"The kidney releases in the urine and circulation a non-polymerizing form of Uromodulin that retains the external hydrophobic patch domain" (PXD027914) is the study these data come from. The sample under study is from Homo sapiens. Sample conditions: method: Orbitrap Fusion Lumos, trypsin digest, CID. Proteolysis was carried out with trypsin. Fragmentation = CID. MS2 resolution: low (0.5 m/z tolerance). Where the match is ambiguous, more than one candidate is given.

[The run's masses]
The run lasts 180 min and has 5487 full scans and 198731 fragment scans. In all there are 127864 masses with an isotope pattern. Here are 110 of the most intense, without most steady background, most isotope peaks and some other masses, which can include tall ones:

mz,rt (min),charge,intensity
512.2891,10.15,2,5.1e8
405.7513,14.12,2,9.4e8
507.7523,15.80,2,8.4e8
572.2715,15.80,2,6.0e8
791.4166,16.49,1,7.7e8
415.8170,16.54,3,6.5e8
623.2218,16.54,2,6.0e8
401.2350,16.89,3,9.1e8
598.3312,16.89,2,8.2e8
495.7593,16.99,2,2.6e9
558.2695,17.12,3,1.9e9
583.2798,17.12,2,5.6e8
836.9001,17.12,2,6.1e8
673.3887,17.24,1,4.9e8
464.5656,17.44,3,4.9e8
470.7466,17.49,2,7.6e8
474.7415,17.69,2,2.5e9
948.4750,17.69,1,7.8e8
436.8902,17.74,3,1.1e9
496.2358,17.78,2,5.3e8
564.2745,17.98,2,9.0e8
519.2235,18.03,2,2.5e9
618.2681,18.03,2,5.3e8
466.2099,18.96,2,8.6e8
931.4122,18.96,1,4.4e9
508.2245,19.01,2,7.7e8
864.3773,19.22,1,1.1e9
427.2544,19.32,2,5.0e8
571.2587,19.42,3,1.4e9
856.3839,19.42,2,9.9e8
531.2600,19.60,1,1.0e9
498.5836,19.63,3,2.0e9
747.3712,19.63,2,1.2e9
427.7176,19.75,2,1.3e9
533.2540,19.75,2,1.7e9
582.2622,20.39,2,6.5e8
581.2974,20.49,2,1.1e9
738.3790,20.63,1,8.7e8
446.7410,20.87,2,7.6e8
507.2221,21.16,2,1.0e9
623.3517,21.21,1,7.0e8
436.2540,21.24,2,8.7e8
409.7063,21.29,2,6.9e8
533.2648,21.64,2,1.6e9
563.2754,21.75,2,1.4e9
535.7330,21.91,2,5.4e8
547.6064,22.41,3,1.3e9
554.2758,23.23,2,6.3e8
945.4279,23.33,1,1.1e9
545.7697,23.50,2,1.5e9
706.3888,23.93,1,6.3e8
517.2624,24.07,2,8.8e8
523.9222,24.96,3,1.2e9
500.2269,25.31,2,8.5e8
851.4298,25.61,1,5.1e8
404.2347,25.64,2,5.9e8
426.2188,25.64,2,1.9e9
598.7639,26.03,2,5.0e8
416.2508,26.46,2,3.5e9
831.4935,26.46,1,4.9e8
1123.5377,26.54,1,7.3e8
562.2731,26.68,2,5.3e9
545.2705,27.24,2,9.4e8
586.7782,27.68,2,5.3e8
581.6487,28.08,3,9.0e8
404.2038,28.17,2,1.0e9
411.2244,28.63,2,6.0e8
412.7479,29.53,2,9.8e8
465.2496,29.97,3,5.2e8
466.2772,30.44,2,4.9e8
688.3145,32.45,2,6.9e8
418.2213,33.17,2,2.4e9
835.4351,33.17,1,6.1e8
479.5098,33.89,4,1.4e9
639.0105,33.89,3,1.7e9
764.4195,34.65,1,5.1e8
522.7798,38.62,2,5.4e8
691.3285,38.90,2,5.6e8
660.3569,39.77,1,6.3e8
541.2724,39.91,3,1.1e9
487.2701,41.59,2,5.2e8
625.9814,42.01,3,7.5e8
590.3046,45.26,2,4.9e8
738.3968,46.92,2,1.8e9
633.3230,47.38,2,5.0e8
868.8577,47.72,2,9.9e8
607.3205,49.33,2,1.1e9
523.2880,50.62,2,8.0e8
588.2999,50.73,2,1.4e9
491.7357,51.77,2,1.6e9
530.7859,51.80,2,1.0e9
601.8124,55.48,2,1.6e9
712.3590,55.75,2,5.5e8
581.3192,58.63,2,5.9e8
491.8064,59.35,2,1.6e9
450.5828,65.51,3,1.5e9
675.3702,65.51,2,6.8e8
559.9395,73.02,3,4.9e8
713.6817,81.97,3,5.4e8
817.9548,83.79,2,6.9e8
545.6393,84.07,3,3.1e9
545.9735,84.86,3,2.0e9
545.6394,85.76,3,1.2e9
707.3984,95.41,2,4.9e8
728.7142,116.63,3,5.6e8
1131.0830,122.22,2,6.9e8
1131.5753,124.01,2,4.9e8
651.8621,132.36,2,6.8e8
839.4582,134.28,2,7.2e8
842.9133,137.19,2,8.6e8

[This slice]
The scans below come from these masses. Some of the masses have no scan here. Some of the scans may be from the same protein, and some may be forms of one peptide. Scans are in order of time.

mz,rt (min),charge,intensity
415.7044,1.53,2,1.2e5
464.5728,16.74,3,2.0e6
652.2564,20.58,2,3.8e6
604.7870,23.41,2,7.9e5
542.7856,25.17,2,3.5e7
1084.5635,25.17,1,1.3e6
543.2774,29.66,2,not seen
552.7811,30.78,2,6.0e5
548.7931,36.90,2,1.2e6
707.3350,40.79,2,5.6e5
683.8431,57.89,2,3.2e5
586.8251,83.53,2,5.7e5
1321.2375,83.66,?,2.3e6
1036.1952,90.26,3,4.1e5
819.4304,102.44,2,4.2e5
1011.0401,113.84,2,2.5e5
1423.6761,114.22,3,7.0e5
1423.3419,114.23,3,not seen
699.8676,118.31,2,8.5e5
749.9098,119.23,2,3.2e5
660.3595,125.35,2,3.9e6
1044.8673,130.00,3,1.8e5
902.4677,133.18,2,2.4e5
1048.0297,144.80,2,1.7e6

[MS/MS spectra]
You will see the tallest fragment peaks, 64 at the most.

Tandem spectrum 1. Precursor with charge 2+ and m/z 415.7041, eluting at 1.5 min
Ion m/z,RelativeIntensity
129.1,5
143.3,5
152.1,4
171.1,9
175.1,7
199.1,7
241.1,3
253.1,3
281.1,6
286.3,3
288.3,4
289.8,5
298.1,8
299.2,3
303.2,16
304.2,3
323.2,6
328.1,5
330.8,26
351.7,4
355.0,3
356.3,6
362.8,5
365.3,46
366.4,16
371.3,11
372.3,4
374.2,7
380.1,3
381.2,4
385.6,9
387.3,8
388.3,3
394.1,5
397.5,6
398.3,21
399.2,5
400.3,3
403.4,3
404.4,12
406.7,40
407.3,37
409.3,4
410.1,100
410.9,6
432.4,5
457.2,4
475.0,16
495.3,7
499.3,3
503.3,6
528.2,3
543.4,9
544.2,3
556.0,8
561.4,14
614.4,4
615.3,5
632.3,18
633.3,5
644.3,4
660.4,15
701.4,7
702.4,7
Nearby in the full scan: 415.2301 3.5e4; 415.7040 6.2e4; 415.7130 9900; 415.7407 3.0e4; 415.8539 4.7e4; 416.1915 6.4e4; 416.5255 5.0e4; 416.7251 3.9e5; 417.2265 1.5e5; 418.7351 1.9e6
Marked peaks: a2 at 171.1 | y1 at 175.1 | b2 at 199.1 | y2 at 303.2 | b3 at 328.1 | y6++ at 365.3 | y3 at 374.2 | prec-H2O++ at 406.7 | b4 at 457.2 | y4 at 503.3 | b5 at 528.2 | y5-NH3 at 615.3 | y5 at 632.3 | y5 M+1 at 633.3
Possible peptides:
- TPEEAQR (confidence 99%)

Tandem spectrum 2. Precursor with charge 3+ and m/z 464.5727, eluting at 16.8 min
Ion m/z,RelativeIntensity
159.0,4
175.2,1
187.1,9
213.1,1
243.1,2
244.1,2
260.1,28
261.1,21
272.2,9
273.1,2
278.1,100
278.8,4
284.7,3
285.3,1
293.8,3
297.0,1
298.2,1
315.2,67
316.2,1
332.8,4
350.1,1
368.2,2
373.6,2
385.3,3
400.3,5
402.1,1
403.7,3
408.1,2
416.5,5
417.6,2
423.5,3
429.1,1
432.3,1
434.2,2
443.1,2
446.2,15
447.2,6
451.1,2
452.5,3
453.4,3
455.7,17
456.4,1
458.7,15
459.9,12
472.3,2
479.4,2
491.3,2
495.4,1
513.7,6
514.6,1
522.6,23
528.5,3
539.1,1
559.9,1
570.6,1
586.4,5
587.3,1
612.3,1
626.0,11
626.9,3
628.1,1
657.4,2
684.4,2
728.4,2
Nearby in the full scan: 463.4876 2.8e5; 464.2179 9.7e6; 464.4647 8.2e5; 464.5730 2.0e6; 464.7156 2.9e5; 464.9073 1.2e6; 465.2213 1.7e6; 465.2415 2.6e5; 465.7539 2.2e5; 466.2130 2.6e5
Marked peaks: y5++ at 293.8 | b6++ at 332.8 | y3 at 385.3 | b8++ at 403.7 | prec-H2O+++ at 458.7 | y4 at 472.3 | y10++ at 528.5 | y5 at 586.4 | y5 M+1 at 587.3
Possible peptides:
- HAKDPDAANSPIR (confidence 90%)

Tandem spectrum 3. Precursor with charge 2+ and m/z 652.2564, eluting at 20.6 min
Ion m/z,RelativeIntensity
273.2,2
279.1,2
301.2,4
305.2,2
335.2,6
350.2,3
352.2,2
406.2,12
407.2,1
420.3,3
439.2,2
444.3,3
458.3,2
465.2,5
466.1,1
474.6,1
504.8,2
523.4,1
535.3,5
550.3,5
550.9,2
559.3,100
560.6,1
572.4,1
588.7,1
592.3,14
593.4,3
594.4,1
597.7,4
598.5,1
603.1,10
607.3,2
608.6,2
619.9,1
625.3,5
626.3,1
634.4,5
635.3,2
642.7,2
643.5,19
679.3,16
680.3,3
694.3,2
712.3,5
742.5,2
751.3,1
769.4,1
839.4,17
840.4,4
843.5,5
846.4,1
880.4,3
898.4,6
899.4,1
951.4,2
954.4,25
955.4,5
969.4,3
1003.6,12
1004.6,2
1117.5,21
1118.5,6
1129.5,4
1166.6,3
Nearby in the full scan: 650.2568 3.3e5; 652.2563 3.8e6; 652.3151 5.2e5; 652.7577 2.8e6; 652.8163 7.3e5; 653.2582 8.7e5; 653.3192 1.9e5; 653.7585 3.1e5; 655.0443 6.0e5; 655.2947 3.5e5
Marked peaks: y2 at 335.2 | b3 at 350.2 | y3 at 406.2 | y3 M+1 at 407.2 | y7++ at 420.3 | b4 at 465.2 | b4 M+1 at 466.1 | y4 at 535.3 | y9-H2O++ at 550.3 | y9++ at 559.3 | y5 at 592.3 | y5 M+1 at 593.4 | b5 at 625.3 | b5 M+1 at 626.3 | prec-H2O++ at 643.5 | y6 at 679.3 | y6 M+1 at 680.3 | b6 at 712.3 | b7 at 769.4 | y7 at 839.4 | y7 M+1 at 840.4 | b8-H2O at 880.4 | b8 at 898.4 | b8 M+1 at 899.4 | y8 at 954.4 | y8 M+1 at 955.4 | b9 at 969.4 | y9 at 1117.5 | y9 M+1 at 1118.5 | b10 at 1129.5
Possible peptides:
- SVYN[Deamidated]C[Carbamidomethyl]SGEAC[Carbamidomethyl]R (confidence 99%)

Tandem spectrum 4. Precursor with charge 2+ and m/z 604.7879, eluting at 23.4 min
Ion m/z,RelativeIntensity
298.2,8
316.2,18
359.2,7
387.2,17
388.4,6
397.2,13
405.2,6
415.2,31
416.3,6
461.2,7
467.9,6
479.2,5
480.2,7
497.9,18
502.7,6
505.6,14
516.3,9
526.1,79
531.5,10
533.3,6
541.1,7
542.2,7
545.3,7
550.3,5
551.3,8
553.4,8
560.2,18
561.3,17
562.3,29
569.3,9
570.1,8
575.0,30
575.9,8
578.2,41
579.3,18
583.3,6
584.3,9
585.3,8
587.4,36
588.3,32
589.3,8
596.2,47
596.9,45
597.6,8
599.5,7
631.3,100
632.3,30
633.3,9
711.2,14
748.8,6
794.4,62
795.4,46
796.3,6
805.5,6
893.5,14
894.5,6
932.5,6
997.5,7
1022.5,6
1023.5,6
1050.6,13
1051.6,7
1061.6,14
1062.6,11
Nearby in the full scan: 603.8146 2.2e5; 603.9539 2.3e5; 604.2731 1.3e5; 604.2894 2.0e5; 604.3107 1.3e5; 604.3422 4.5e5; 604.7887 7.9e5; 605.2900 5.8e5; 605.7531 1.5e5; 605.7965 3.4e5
Marked peaks: b3-H2O at 298.2 | b3 at 316.2 | a4 or y3-H2O at 387.2 | b4-H2O at 397.2 | y3 at 405.2 | b4 at 415.2 | b4 M+1 at 416.3 | y4-H2O at 516.3 | b9++ at 531.5 | b5-H2O at 560.2 | b5 at 578.2 | b5 M+1 at 579.3 | prec-H2O++ at 596.2 | y5 at 631.3 | y5 M+1 at 632.3 | y6 at 794.4 | y7 at 893.5 | y7 M+1 at 894.5 | b8 at 932.5 | y8 at 1022.5 | b9 at 1061.6 | b9 M+1 at 1062.6
Possible peptides:
- VSEVYPEKEE (confidence 99%)

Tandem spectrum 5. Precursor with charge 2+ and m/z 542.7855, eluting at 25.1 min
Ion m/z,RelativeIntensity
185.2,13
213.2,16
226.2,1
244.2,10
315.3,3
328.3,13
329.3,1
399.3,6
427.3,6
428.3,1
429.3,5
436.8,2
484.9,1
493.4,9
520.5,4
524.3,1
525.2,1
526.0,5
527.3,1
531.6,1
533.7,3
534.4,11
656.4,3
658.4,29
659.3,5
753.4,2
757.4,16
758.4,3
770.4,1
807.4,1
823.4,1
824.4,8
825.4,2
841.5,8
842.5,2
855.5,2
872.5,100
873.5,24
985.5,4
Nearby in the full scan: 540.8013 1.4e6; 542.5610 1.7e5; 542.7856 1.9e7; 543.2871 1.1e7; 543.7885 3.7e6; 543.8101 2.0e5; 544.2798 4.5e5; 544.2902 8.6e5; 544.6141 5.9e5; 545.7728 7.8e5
Marked peaks: a2 at 185.2 | b2 at 213.2 | y2 at 244.2 | y3 at 315.3 | b3 at 328.3 | a4 at 399.3 | b4 at 427.3 | b4 M+1 at 428.3 | y4 at 429.3 | y9++ at 493.4 | prec-H2O++ at 533.7 | b6 at 656.4 | y6 at 658.4 | y6 M+1 at 659.3 | y7 at 757.4 | y7 M+1 at 758.4 | b7 at 770.4 | b8-H2O at 823.4 | b8-NH3 at 824.4 | b8-NH3 M+1 at 825.4 | b8 at 841.5 | b8 M+1 at 842.5 | y8-NH3 at 855.5 | y8 at 872.5 | y8 M+1 at 873.5 | y9 at 985.5
Possible peptides:
- VLDVNDNAPK (confidence 99%)

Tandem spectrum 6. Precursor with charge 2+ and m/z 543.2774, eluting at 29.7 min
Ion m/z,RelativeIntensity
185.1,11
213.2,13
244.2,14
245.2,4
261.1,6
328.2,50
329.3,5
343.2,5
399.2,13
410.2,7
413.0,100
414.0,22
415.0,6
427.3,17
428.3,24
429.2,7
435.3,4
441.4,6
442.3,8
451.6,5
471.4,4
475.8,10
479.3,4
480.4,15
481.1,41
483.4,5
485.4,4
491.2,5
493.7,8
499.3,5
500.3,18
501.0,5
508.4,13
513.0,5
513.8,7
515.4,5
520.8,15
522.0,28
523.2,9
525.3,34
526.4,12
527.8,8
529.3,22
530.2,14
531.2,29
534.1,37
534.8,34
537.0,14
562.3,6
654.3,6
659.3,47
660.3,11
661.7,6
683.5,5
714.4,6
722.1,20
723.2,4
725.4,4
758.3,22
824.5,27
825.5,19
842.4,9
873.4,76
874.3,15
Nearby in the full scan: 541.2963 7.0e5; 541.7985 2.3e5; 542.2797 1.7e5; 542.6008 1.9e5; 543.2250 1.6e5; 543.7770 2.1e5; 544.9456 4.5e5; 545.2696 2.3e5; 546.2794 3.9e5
Relative to scan 5, the neutral mass is about 0.98 Da heavier. Recurring here: scan 5's b2, b3, b4, y2 and y9++.
Marked peaks: a2 at 185.1 | b2 at 213.2 | y2 at 244.2 | b3 at 328.2 | a4 at 399.2 | b4 at 427.3 | y9++ at 493.7 | prec-H2O++ at 534.1 | y6 at 659.3 | y6 M+1 at 660.3 | y7 at 758.3 | b8-H2O at 824.5 | b8 at 842.4 | y8 at 873.4 | y8 M+1 at 874.3
Possible peptides:
- VLDVN[Deamidated]DNAPK (confidence 90%)
- VLDVNDN[Deamidated]APK (confidence 5%)

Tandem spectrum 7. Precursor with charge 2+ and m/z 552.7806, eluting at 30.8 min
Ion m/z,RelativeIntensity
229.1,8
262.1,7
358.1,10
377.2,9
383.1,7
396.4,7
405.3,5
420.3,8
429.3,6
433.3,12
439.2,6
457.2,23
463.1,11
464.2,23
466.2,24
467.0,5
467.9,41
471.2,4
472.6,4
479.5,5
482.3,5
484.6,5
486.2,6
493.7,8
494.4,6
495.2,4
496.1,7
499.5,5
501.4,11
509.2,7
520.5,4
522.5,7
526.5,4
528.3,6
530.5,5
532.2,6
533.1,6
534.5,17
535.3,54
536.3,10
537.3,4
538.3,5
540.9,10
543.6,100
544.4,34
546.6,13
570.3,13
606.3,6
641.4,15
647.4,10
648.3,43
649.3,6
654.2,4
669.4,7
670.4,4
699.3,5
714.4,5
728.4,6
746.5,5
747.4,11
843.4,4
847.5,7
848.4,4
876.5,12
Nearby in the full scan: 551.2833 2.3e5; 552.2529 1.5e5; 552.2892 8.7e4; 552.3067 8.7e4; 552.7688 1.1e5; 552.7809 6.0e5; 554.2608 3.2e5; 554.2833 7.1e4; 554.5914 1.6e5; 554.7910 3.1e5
Marked peaks: b2 at 229.1 | y2 at 262.1 | b3 at 358.1 | y3 at 377.2 | a4 at 429.3 | b4-H2O at 439.2 | b4 at 457.2 | y4 at 464.2 | y5 at 535.3 | y5 M+1 at 536.3 | prec-H2O++ at 543.6 | b5 at 570.3 | b6 at 641.4 | y6 at 648.3 | y6 M+1 at 649.3 | b7 at 728.4 | y7 at 747.4 | b8 at 843.4 | y8 at 876.5
Possible peptides:
- LDEVLASDSR (confidence 99%)

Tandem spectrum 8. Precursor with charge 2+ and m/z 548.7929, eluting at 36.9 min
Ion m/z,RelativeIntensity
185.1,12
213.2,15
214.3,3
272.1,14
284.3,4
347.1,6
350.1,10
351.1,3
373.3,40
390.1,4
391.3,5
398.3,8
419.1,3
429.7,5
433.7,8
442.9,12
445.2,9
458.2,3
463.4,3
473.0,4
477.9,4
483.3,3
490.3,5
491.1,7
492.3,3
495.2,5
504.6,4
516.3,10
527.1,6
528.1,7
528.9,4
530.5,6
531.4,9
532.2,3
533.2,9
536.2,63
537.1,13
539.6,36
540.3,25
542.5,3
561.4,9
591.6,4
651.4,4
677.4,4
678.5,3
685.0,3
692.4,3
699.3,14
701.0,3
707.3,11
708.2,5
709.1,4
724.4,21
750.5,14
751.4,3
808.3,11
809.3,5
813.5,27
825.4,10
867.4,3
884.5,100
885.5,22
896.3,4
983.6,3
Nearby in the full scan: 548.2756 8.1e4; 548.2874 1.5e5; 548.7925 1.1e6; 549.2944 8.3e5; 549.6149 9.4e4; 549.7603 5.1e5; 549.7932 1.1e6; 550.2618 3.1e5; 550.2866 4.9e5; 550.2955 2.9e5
Marked peaks: a2 at 185.1 | b2 at 213.2 | y2 at 272.1 | b3 at 284.3 | y3 at 373.3 | b4 at 398.3 | y7-H2O++ at 433.7 | y7++ at 442.9 | y4 at 536.2 | y4 M+1 at 537.1 | prec-H2O++ at 539.6 | b5 at 561.4 | y5 at 699.3 | b6-NH3 at 707.3 | b6-NH3 M+1 at 708.2 | b6 at 724.4 | b7-NH3 at 808.3 | b7-NH3 M+1 at 809.3 | y6 at 813.5 | b7 at 825.4 | y7-NH3 at 867.4 | y7 at 884.5 | y7 M+1 at 885.5 | y8 at 983.6
Possible peptides:
- LVANYYTPR (confidence 99%)

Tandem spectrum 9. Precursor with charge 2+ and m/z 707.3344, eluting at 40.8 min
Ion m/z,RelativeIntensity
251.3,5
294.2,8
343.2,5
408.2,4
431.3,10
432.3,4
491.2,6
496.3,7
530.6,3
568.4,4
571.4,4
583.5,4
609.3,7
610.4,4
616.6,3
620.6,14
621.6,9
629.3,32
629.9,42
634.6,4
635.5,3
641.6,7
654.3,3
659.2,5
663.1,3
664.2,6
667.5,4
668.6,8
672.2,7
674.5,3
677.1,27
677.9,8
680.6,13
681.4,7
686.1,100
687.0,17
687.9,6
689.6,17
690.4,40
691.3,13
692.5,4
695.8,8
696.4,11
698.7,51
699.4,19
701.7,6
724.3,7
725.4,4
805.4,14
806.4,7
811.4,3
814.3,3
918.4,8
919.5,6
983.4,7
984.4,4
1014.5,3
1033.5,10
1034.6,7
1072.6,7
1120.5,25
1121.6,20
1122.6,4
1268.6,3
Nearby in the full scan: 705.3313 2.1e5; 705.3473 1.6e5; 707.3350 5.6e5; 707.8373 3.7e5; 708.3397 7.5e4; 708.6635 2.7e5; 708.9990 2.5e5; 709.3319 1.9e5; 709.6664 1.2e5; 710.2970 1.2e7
Marked peaks: b2 at 294.2 | y4 at 431.3 | y4 M+1 at 432.3 | b4 at 496.3 | b5 at 609.3 | y12++ at 629.3 | y7 at 690.4 | y7 M+1 at 691.3 | a6 at 696.4 | prec-H2O++ at 698.7 | b6 at 724.3 | b6 M+1 at 725.4 | y8 at 805.4 | y8 M+1 at 806.4 | b7 at 811.4 | y9 at 918.4 | b9 at 983.4 | b9 M+1 at 984.4 | y10 at 1033.5 | y10 M+1 at 1034.6 | y11 at 1120.5 | y11 M+1 at 1121.6
Possible peptides:
- [Carbamyl]-LHSDIDSGDGNIK (confidence 85%)

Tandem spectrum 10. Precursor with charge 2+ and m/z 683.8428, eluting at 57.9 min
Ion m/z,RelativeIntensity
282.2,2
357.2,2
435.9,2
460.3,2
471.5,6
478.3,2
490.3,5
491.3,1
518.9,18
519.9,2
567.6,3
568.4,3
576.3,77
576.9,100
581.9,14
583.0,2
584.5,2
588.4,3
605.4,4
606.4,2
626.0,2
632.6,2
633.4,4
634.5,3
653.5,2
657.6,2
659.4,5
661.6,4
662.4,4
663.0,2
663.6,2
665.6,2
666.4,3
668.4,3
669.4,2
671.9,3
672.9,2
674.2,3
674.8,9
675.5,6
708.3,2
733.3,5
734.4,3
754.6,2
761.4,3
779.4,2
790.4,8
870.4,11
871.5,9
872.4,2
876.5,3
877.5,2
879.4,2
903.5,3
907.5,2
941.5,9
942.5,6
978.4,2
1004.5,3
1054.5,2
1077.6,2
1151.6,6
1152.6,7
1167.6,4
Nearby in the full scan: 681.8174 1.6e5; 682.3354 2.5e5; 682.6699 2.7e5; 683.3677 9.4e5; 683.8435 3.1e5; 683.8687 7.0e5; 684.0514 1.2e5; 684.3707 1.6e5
Marked peaks: y4 at 460.3 | b5 at 576.9 | y5 at 588.4 | y6 at 659.4 | prec-H2O++ at 674.8 | b7-H2O at 761.4 | y7 at 790.4 | y8 at 903.5 | y9 at 1004.5 | y10 at 1167.6
Possible peptides:
- AQYTLMAQAVDR (confidence 99%)

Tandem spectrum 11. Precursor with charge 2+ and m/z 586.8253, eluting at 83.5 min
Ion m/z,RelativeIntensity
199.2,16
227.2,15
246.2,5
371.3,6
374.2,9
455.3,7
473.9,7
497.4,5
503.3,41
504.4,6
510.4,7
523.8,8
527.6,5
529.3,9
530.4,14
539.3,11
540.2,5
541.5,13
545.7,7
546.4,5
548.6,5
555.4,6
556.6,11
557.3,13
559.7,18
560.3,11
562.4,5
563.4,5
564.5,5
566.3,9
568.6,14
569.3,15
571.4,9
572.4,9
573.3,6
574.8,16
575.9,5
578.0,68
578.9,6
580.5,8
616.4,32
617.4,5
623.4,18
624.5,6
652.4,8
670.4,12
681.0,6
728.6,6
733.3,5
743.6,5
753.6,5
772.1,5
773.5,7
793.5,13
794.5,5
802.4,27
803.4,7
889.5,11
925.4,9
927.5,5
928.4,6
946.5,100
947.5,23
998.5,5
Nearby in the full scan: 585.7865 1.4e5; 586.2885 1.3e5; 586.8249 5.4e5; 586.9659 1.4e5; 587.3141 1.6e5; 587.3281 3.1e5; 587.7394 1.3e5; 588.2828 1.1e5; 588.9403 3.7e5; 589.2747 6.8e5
Marked peaks: a2 at 199.2 | b2 at 227.2 | y2 at 246.2 | b4 at 371.3 | y3 at 374.2 | y8++ at 473.9 | y4 at 503.3 | y4 M+1 at 504.4 | a5 at 529.3 | y9++ at 530.4 | b5-H2O at 539.3 | b5-H2O M+1 at 540.2 | b5 at 557.3 | prec-H2O++ at 578.0 | y5 at 616.4 | y5 M+1 at 617.4 | b6-H2O at 652.4 | b6 at 670.4 | y6 at 802.4 | y6 M+1 at 803.4 | y7 at 889.5 | b8 at 927.5 | y8-H2O at 928.4 | y8 at 946.5 | y8 M+1 at 947.5 | b9 at 998.5
Possible peptides:
- LLGSWLEQAR (confidence 99%)

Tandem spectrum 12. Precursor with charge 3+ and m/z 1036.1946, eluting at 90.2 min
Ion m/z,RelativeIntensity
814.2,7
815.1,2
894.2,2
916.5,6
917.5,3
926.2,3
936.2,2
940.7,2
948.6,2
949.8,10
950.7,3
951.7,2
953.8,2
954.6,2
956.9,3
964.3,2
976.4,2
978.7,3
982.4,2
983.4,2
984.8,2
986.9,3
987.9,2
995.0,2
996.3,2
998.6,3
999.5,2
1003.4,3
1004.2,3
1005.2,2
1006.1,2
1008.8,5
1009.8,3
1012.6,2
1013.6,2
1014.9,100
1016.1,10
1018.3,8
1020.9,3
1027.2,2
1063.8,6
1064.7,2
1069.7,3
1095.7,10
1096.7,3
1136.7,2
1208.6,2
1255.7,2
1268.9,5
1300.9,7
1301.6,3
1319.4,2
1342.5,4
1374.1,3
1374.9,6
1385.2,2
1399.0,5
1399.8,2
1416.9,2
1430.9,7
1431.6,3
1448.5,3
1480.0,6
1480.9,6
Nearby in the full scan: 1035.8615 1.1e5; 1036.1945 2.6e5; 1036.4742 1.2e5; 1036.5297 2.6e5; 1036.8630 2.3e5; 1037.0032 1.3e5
Marked peaks: y8 at 916.5 | y8 M+1 at 917.5 | y16++ at 949.8 | b19++ at 1095.7 | b11 at 1208.6
Possible peptides:
- AQYTLM[Oxidation]AQAVDRDTNRPLEPPSEFIVK selected as M+1 (confidence 30%)

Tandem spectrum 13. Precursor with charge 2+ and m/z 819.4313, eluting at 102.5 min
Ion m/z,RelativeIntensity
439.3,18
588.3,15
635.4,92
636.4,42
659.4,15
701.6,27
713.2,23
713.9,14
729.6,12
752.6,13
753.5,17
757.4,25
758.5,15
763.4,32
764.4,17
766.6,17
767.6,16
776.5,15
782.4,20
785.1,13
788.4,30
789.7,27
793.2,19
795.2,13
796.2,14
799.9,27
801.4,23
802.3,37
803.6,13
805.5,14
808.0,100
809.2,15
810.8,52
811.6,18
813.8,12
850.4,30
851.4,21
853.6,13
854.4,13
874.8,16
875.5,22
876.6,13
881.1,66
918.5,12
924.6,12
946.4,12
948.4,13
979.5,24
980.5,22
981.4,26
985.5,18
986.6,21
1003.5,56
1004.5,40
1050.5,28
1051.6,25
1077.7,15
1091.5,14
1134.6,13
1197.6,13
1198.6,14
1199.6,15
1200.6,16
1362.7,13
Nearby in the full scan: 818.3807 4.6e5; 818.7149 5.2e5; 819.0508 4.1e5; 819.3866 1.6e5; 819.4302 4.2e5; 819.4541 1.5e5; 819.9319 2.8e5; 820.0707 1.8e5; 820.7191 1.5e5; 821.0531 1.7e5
Marked peaks: y3 at 439.3 | b5 at 588.3 | y5 at 635.4 | y5 M+1 at 636.4 | b6 at 659.4 | y6 at 763.4 | y6 M+1 at 764.4 | b7 at 788.4 | prec-H2O++ at 810.8 | y7 at 850.4 | y7 M+1 at 851.4 | b8 at 875.5 | b8 M+1 at 876.6 | y8 at 979.5 | b9-H2O at 985.5 | b9 at 1003.5 | b9 M+1 at 1004.5 | y9 at 1050.5 | y10 at 1197.6 | b11 at 1199.6 | b12 at 1362.7
Possible peptides:
- VLDLFAESQPVYTR (confidence 99%)

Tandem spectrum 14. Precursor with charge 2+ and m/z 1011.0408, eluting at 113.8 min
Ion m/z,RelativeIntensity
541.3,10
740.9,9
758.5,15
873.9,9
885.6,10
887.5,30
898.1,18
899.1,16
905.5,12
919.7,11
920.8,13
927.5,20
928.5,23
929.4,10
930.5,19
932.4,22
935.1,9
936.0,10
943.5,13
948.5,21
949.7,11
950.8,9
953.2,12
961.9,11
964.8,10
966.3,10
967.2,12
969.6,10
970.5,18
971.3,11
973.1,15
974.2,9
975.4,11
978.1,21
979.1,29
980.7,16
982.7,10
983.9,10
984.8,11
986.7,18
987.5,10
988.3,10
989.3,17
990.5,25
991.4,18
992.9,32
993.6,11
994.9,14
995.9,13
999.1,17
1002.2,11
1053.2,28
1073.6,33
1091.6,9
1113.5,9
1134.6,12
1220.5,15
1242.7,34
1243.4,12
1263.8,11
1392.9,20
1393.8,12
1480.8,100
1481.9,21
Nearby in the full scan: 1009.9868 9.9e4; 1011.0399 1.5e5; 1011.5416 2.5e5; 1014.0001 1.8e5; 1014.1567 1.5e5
Marked peaks: b5 at 541.3 | y13++ at 740.9 | y7 at 758.5 | y8 at 887.5 | y16++ at 898.1 | b8-H2O at 930.5 | b8 at 948.5 | y9 at 986.7 | y9 M+1 at 987.5 | prec-H2O++ at 1002.2 | y10 at 1073.6 | b10 at 1134.6 | y11 at 1220.5 | y13 at 1480.8 | y13 M+1 at 1481.9
Possible peptides:
- ILEGQPYFSVEAQTGIIR (confidence 90%)

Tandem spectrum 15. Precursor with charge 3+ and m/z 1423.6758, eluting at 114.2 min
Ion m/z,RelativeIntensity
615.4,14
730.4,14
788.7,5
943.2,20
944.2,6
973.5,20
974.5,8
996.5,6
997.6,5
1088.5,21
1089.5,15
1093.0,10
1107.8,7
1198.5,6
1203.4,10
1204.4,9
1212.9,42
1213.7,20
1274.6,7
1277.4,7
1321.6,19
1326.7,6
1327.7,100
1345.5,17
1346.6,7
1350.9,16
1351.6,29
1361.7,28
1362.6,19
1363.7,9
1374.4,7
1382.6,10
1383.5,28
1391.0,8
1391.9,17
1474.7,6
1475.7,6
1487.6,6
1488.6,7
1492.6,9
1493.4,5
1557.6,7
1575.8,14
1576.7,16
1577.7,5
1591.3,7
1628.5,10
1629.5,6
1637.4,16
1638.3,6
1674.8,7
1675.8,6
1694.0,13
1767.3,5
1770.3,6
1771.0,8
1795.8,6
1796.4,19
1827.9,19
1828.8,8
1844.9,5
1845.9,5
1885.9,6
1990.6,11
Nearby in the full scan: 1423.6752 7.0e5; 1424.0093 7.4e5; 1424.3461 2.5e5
Marked peaks: y6 at 615.4 | y7 at 730.4 | y18++ at 943.2 | y9 at 973.5 | y9 M+1 at 974.5 | b9 at 996.5 | b9 M+1 at 997.6 | y10 at 1088.5 | y10 M+1 at 1089.5 | y23++ at 1212.9 | y12 at 1274.6 | y24++ at 1277.4 | y25++ or y36+++ at 1327.7 | y13 at 1361.7 | y13 M+1 at 1362.6 | y26++ at 1391.9 | y14 at 1474.7 | y14 M+1 at 1475.7 | b13 at 1487.6 | y28++ at 1492.6 | y15 at 1575.8 | y15 M+1 at 1576.7 | b29++ at 1591.3 | y30-H2O++ at 1628.5 | y30++ at 1637.4 | y16 at 1674.8 | y16 M+1 at 1675.8 | y31++ at 1694.0 | y32++ at 1767.3 | b32++ at 1770.3 | y33++ at 1795.8 | b33++ or b16-NH3 at 1827.9 | b16 at 1844.9 | b16 M+1 at 1845.9 | y36++ or b37-H2O++ at 1990.6
Possible peptides:
- FAAPYEGFIC[Carbamidomethyl]ESDQTKPLSN[Deamidated]QPIVTISADDKDDTANGPR (confidence 35%)
- FAAPYEGFIC[Carbamidomethyl]ESDQTKPLSNQ[Deamidated]PIVTISADDKDDTANGPR (confidence 20%)

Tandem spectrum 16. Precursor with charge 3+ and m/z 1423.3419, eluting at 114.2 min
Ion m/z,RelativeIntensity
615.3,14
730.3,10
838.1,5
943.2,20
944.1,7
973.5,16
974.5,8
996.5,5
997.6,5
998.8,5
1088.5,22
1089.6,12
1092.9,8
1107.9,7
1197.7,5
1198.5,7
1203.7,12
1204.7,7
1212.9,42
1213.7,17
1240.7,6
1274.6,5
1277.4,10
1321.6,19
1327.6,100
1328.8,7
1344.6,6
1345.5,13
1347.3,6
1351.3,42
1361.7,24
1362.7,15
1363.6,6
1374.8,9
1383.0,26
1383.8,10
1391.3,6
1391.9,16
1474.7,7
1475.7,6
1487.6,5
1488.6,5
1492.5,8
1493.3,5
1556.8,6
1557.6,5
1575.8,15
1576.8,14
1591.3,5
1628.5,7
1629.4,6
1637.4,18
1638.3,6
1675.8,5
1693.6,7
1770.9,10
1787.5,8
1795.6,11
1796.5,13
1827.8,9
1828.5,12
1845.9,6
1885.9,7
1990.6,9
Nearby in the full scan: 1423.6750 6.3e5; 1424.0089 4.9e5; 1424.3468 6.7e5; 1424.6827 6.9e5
Marked peaks: y6 at 615.3 | y7 at 730.3 | y16++ at 838.1 | y18++ at 943.2 | y9 at 973.5 | y9 M+1 at 974.5 | b9 at 996.5 | y10 at 1088.5 | y10 M+1 at 1089.6 | y21++ at 1107.9 | y11 or y23-H2O++ at 1203.7 | y23++ at 1212.9 | y12 at 1274.6 | y25++ at 1327.6 | b24++ at 1347.3 | y13 at 1361.7 | y13 M+1 at 1362.7 | y26++ at 1391.3 | y14 at 1474.7 | y14 M+1 at 1475.7 | b13 at 1487.6 | b13 M+1 at 1488.6 | y28++ at 1492.5 | y29++ at 1556.8 | y15 at 1575.8 | y15 M+1 at 1576.8 | y31++ at 1693.6 | y17-NH3 at 1770.9 | y33++ at 1795.6 | b16-NH3 or b33++ at 1827.8
Possible peptides:
- FAAPYEGFIC[Carbamidomethyl]ESDQTKPLSNQPIVTISADDKDDTANGPR (confidence 99%)

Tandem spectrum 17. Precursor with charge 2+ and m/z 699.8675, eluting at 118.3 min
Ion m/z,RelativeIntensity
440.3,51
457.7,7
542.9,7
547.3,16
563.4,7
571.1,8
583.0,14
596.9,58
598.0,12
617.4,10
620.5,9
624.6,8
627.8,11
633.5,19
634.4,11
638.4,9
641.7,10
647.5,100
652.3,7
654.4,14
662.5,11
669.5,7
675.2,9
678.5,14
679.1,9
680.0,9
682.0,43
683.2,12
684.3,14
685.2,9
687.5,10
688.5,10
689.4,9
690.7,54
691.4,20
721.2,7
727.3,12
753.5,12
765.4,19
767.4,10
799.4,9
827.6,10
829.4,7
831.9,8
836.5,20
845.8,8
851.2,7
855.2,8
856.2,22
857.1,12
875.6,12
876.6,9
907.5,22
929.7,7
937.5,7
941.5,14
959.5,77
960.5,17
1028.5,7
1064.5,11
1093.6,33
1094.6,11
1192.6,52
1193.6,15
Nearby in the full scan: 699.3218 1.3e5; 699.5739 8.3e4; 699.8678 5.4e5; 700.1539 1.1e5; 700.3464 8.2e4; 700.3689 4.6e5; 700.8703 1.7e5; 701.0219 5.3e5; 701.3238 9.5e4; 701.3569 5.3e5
Marked peaks: b4 at 440.3 | y5 at 563.4 | b11++ at 596.9 | b12++ at 647.5 | b6 at 652.3 | prec-H2O++ at 690.7 | b7 at 765.4 | b8 at 836.5 | b9 at 907.5 | y9 at 959.5 | y9 M+1 at 960.5 | b10 at 1093.6 | b10 M+1 at 1094.6 | b11 at 1192.6 | b11 M+1 at 1193.6
Possible peptides:
- KDPVPDLAAWVTS (confidence 99%)

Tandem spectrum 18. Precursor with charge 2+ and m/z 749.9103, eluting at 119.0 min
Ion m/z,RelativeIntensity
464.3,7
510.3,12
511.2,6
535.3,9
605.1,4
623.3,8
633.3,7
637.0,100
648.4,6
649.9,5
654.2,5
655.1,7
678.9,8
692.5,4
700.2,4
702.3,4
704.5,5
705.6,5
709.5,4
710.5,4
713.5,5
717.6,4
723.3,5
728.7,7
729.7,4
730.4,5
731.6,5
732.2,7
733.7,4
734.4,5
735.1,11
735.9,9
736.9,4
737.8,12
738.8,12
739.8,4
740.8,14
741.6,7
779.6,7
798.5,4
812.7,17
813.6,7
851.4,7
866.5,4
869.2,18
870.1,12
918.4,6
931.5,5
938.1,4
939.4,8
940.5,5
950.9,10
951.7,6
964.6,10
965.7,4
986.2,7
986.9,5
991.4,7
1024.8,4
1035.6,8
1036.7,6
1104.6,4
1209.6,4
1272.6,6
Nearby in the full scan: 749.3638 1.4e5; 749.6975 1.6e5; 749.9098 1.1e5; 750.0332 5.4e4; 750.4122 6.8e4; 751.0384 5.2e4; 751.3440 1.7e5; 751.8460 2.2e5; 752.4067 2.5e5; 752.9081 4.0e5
Relative to scan 7, the neutral mass is about 394.26 Da heavier. Shared peaks include scan 7's y4, y5 and y6. Moved by the same mass: scan 7's b2 to 623.3 (b6 here), b4 to 851.4 (b8 here), b5 to 964.6 (b9 here), b6 to 1035.6 (b10 here).
Marked peaks: y4 at 464.3 | y5 at 535.3 | b6 at 623.3 | y12++ at 637.0 | y6 at 648.4 | y7-NH3 at 730.4 | b7-H2O at 734.4 | prec-H2O++ at 740.8 | b8 at 851.4 | b9 at 964.6 | b9 M+1 at 965.7 | y9 at 991.4 | b10 at 1035.6 | b10 M+1 at 1036.7 | y12 at 1272.6
Possible peptides:
- LLPALDEVLASDSR (confidence 99%)

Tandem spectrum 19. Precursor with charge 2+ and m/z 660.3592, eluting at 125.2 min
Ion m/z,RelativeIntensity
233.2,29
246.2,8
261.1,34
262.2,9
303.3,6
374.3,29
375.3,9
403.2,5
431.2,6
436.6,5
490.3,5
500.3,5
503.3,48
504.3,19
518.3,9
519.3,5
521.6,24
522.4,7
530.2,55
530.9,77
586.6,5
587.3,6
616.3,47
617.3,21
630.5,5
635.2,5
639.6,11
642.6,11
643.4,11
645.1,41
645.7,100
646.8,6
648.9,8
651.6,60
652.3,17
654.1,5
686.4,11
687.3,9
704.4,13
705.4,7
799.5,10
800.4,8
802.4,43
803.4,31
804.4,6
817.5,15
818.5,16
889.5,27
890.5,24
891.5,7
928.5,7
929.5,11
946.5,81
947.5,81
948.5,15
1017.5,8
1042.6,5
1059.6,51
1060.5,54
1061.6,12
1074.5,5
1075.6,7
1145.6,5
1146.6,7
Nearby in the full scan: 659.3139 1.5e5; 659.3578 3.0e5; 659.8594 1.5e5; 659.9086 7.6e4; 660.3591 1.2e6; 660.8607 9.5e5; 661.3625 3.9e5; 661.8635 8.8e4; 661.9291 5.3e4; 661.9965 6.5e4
Relative to scan 11, this peptide measures about 147.07 Da heavier. The peaks in common include that scan's y2, y4, y5, y6, y7, y8 and y9++. Moved by the same mass: that scan's b4 to 518.3 (b5 here), b5 to 704.4 (b6 here), b6 to 817.5 (b7 here), b8 to 1074.5 (b9 here), b9 to 1145.6 (b10 here).
Marked peaks: a2 at 233.2 | y2 at 246.2 | b2 at 261.1 | y3 or b3 at 374.3 | a4 at 403.2 | b4 at 431.2 | a5 at 490.3 | b5-H2O at 500.3 | y4 at 503.3 | y4 M+1 at 504.3 | b5 at 518.3 | y9++ at 530.2 | y5 at 616.3 | y5 M+1 at 617.3 | prec-H2O++ at 651.6 | prec-NH3++ at 652.3 | b6-H2O at 686.4 | b6 at 704.4 | b6 M+1 at 705.4 | b7-H2O at 799.5 | y6 at 802.4 | b7 at 817.5 | y7 at 889.5 | y8-NH3 or b8-NH3 at 929.5 | y8 at 946.5 | y9-NH3 at 1042.6 | y9 at 1059.6 | b9 at 1074.5 | b10 at 1145.6
Possible peptides:
- FLLGSWLEQAR (confidence 99%)

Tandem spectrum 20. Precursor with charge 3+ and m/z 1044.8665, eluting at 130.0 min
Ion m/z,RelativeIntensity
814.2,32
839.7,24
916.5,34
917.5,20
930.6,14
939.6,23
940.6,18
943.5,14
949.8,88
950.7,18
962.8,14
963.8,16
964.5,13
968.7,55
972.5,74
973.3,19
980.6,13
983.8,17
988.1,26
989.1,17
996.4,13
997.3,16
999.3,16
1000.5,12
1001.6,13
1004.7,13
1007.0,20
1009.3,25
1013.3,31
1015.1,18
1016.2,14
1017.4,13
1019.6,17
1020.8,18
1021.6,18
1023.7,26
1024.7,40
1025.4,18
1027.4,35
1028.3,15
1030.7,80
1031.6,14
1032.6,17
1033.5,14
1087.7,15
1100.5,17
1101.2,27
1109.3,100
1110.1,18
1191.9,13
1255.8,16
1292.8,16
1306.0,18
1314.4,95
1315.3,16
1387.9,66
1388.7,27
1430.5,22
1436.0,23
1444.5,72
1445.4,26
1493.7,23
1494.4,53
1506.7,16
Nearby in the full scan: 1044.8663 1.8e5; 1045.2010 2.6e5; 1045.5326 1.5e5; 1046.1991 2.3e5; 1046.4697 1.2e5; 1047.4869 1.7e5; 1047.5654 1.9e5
Marked peaks: y14++ at 814.2 | y8 at 916.5 | y8 M+1 at 917.5 | b16++ at 939.6 | y16++ at 949.8 | b17++ at 988.1 | y17++ or y26+++ at 1007.0 | b19++ at 1109.3 | y21++ at 1191.9 | y11 at 1255.8 | b23++ at 1314.4 | b24++ at 1387.9 | b25++ at 1444.5 | b26++ at 1493.7 | b13 at 1506.7
Possible peptides:
- [Carbamyl]-AQYTLMAQAVDRDTNRPLEPPSEFIVK (confidence 75%)

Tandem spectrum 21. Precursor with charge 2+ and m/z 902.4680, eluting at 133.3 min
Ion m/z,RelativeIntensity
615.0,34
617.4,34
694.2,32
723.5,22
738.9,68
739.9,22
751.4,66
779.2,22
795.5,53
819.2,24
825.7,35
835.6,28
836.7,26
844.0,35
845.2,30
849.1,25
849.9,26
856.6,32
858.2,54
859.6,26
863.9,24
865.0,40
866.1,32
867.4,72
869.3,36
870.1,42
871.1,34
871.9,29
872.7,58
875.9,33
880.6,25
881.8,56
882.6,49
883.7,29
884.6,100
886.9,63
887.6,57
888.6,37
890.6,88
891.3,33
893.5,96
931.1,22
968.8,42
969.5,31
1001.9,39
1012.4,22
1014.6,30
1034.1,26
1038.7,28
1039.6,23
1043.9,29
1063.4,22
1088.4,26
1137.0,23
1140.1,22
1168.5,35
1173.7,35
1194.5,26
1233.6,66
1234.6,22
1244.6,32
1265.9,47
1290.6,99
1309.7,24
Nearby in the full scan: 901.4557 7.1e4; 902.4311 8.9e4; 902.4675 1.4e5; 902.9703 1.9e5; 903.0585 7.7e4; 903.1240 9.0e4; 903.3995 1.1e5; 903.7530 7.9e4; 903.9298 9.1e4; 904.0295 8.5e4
Marked peaks: y11++ at 617.4 | y6 at 723.5 | y13++ at 738.9 | y14++ at 795.5 | prec-H2O++ at 893.5 | b11 at 1194.5 | y11 at 1233.6 | y11 M+1 at 1234.6 | y12 at 1290.6 | b12 at 1309.7
Possible peptides:
- LTLWGPEGNILDYANK (confidence 99%)

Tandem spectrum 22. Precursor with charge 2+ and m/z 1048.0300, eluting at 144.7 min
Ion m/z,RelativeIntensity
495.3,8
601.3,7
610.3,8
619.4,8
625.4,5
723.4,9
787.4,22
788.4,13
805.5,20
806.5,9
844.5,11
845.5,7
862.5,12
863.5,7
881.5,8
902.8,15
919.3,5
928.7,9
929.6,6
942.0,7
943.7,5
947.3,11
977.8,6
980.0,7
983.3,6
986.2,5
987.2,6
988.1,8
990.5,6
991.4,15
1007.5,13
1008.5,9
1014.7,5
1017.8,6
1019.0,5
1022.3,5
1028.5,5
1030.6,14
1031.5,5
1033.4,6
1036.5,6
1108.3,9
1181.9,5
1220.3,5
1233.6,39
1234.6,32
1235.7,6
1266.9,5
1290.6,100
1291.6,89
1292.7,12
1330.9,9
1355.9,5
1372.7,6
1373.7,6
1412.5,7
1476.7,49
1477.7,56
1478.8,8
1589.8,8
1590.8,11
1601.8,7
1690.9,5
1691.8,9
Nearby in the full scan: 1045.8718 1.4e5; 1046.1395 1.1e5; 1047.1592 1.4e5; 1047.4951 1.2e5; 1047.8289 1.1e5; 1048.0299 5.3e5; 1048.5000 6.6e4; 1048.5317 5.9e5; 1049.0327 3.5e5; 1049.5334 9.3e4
Relative to scan 21, the neutral mass is about 291.12 Da heavier. The peaks in common include scan 21's y6, y11 and y12.
Marked peaks: y4 at 495.3 | b5-H2O at 601.3 | y5 at 610.3 | b5 at 619.4 | y6 at 723.4 | b6-H2O at 787.4 | b6 at 805.5 | b6 M+1 at 806.5 | b7-H2O at 844.5 | b7 at 862.5 | b7 M+1 at 863.5 | y16++ at 902.8 | y9-NH3 at 990.5 | y9 at 1007.5 | y9 M+1 at 1008.5 | y11 at 1233.6 | y11 M+1 at 1234.6 | y12 at 1290.6 | y12 M+1 at 1291.6 | b12 at 1372.7 | b12 M+1 at 1373.7 | y13 at 1476.7 | y13 M+1 at 1477.7 | y14 at 1589.8 | y15 at 1690.9
Possible peptides:
- YQLTLWGPEGNILDYANK (confidence 99%)

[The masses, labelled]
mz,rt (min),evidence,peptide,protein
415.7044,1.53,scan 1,TPEEAQR,CD248
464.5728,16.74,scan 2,HAKDPDAANSPIR,CDH11
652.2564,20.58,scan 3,SVYN[Deamidated]C[Carbamidomethyl]SGEAC[Carbamidomethyl]R,NAGLU
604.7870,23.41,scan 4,VSEVYPEKEE,SLC2A5
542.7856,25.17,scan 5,VLDVNDNAPK,CDH11
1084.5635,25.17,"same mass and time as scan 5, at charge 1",VLDVNDNAPK,CDH11
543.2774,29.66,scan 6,VLDVN[Deamidated]DNAPK (site uncertain),CDH11
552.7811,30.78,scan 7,LDEVLASDSR,NAGLU
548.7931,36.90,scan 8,LVANYYTPR,NAGLU
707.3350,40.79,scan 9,[Carbamyl]-LHSDIDSGDGNIK,CDH11
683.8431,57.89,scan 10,AQYTLMAQAVDR,CDH11
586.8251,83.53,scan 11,LLGSWLEQAR,NAGLU
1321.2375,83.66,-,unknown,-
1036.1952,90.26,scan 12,AQYTLM[Oxidation]AQAVDRDTNRPLEPPSEFIVK selected as M+1 (only a guess),"CDH11, if the peptide is right"
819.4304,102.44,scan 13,VLDLFAESQPVYTR,NAGLU
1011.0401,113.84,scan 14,ILEGQPYFSVEAQTGIIR,CDH11
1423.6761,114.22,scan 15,FAAPYEGFIC[Carbamidomethyl]ESDQTKPLSN[Deamidated]QPIVTISADDKDDTANGPR (only a guess),"CDH11, if the peptide is right"
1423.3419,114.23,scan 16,FAAPYEGFIC[Carbamidomethyl]ESDQTKPLSNQPIVTISADDKDDTANGPR,CDH11
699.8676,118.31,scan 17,KDPVPDLAAWVTS,NAGLU
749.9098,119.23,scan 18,LLPALDEVLASDSR,NAGLU
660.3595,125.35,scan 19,FLLGSWLEQAR,NAGLU
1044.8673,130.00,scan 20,[Carbamyl]-AQYTLMAQAVDRDTNRPLEPPSEFIVK (uncertain),"CDH11, if the peptide is right"
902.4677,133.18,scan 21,LTLWGPEGNILDYANK,NAGLU
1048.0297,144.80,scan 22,YQLTLWGPEGNILDYANK,NAGLU

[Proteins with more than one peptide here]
- Scans 2, 5, 6, 9, 10, 14 and 16: 6 peptides of Cadherin-11 (CDH11, P55287). These scans cover residues 77-89, 122-133, 201-218, 406-418 and 478-526 of its 796 residues. Scans 12, 15 and 20 may belong here too.
- Scans 3, 7, 8, 11, 13, 17, 18, 19, 21 and 22: 10 peptides of Alpha-N-acetylglucosaminidase (NAGLU, P54802). These scans cover residues 380-393, 465-477, 500-510, 602-626, 644-661 and 666-674 of its 743 residues.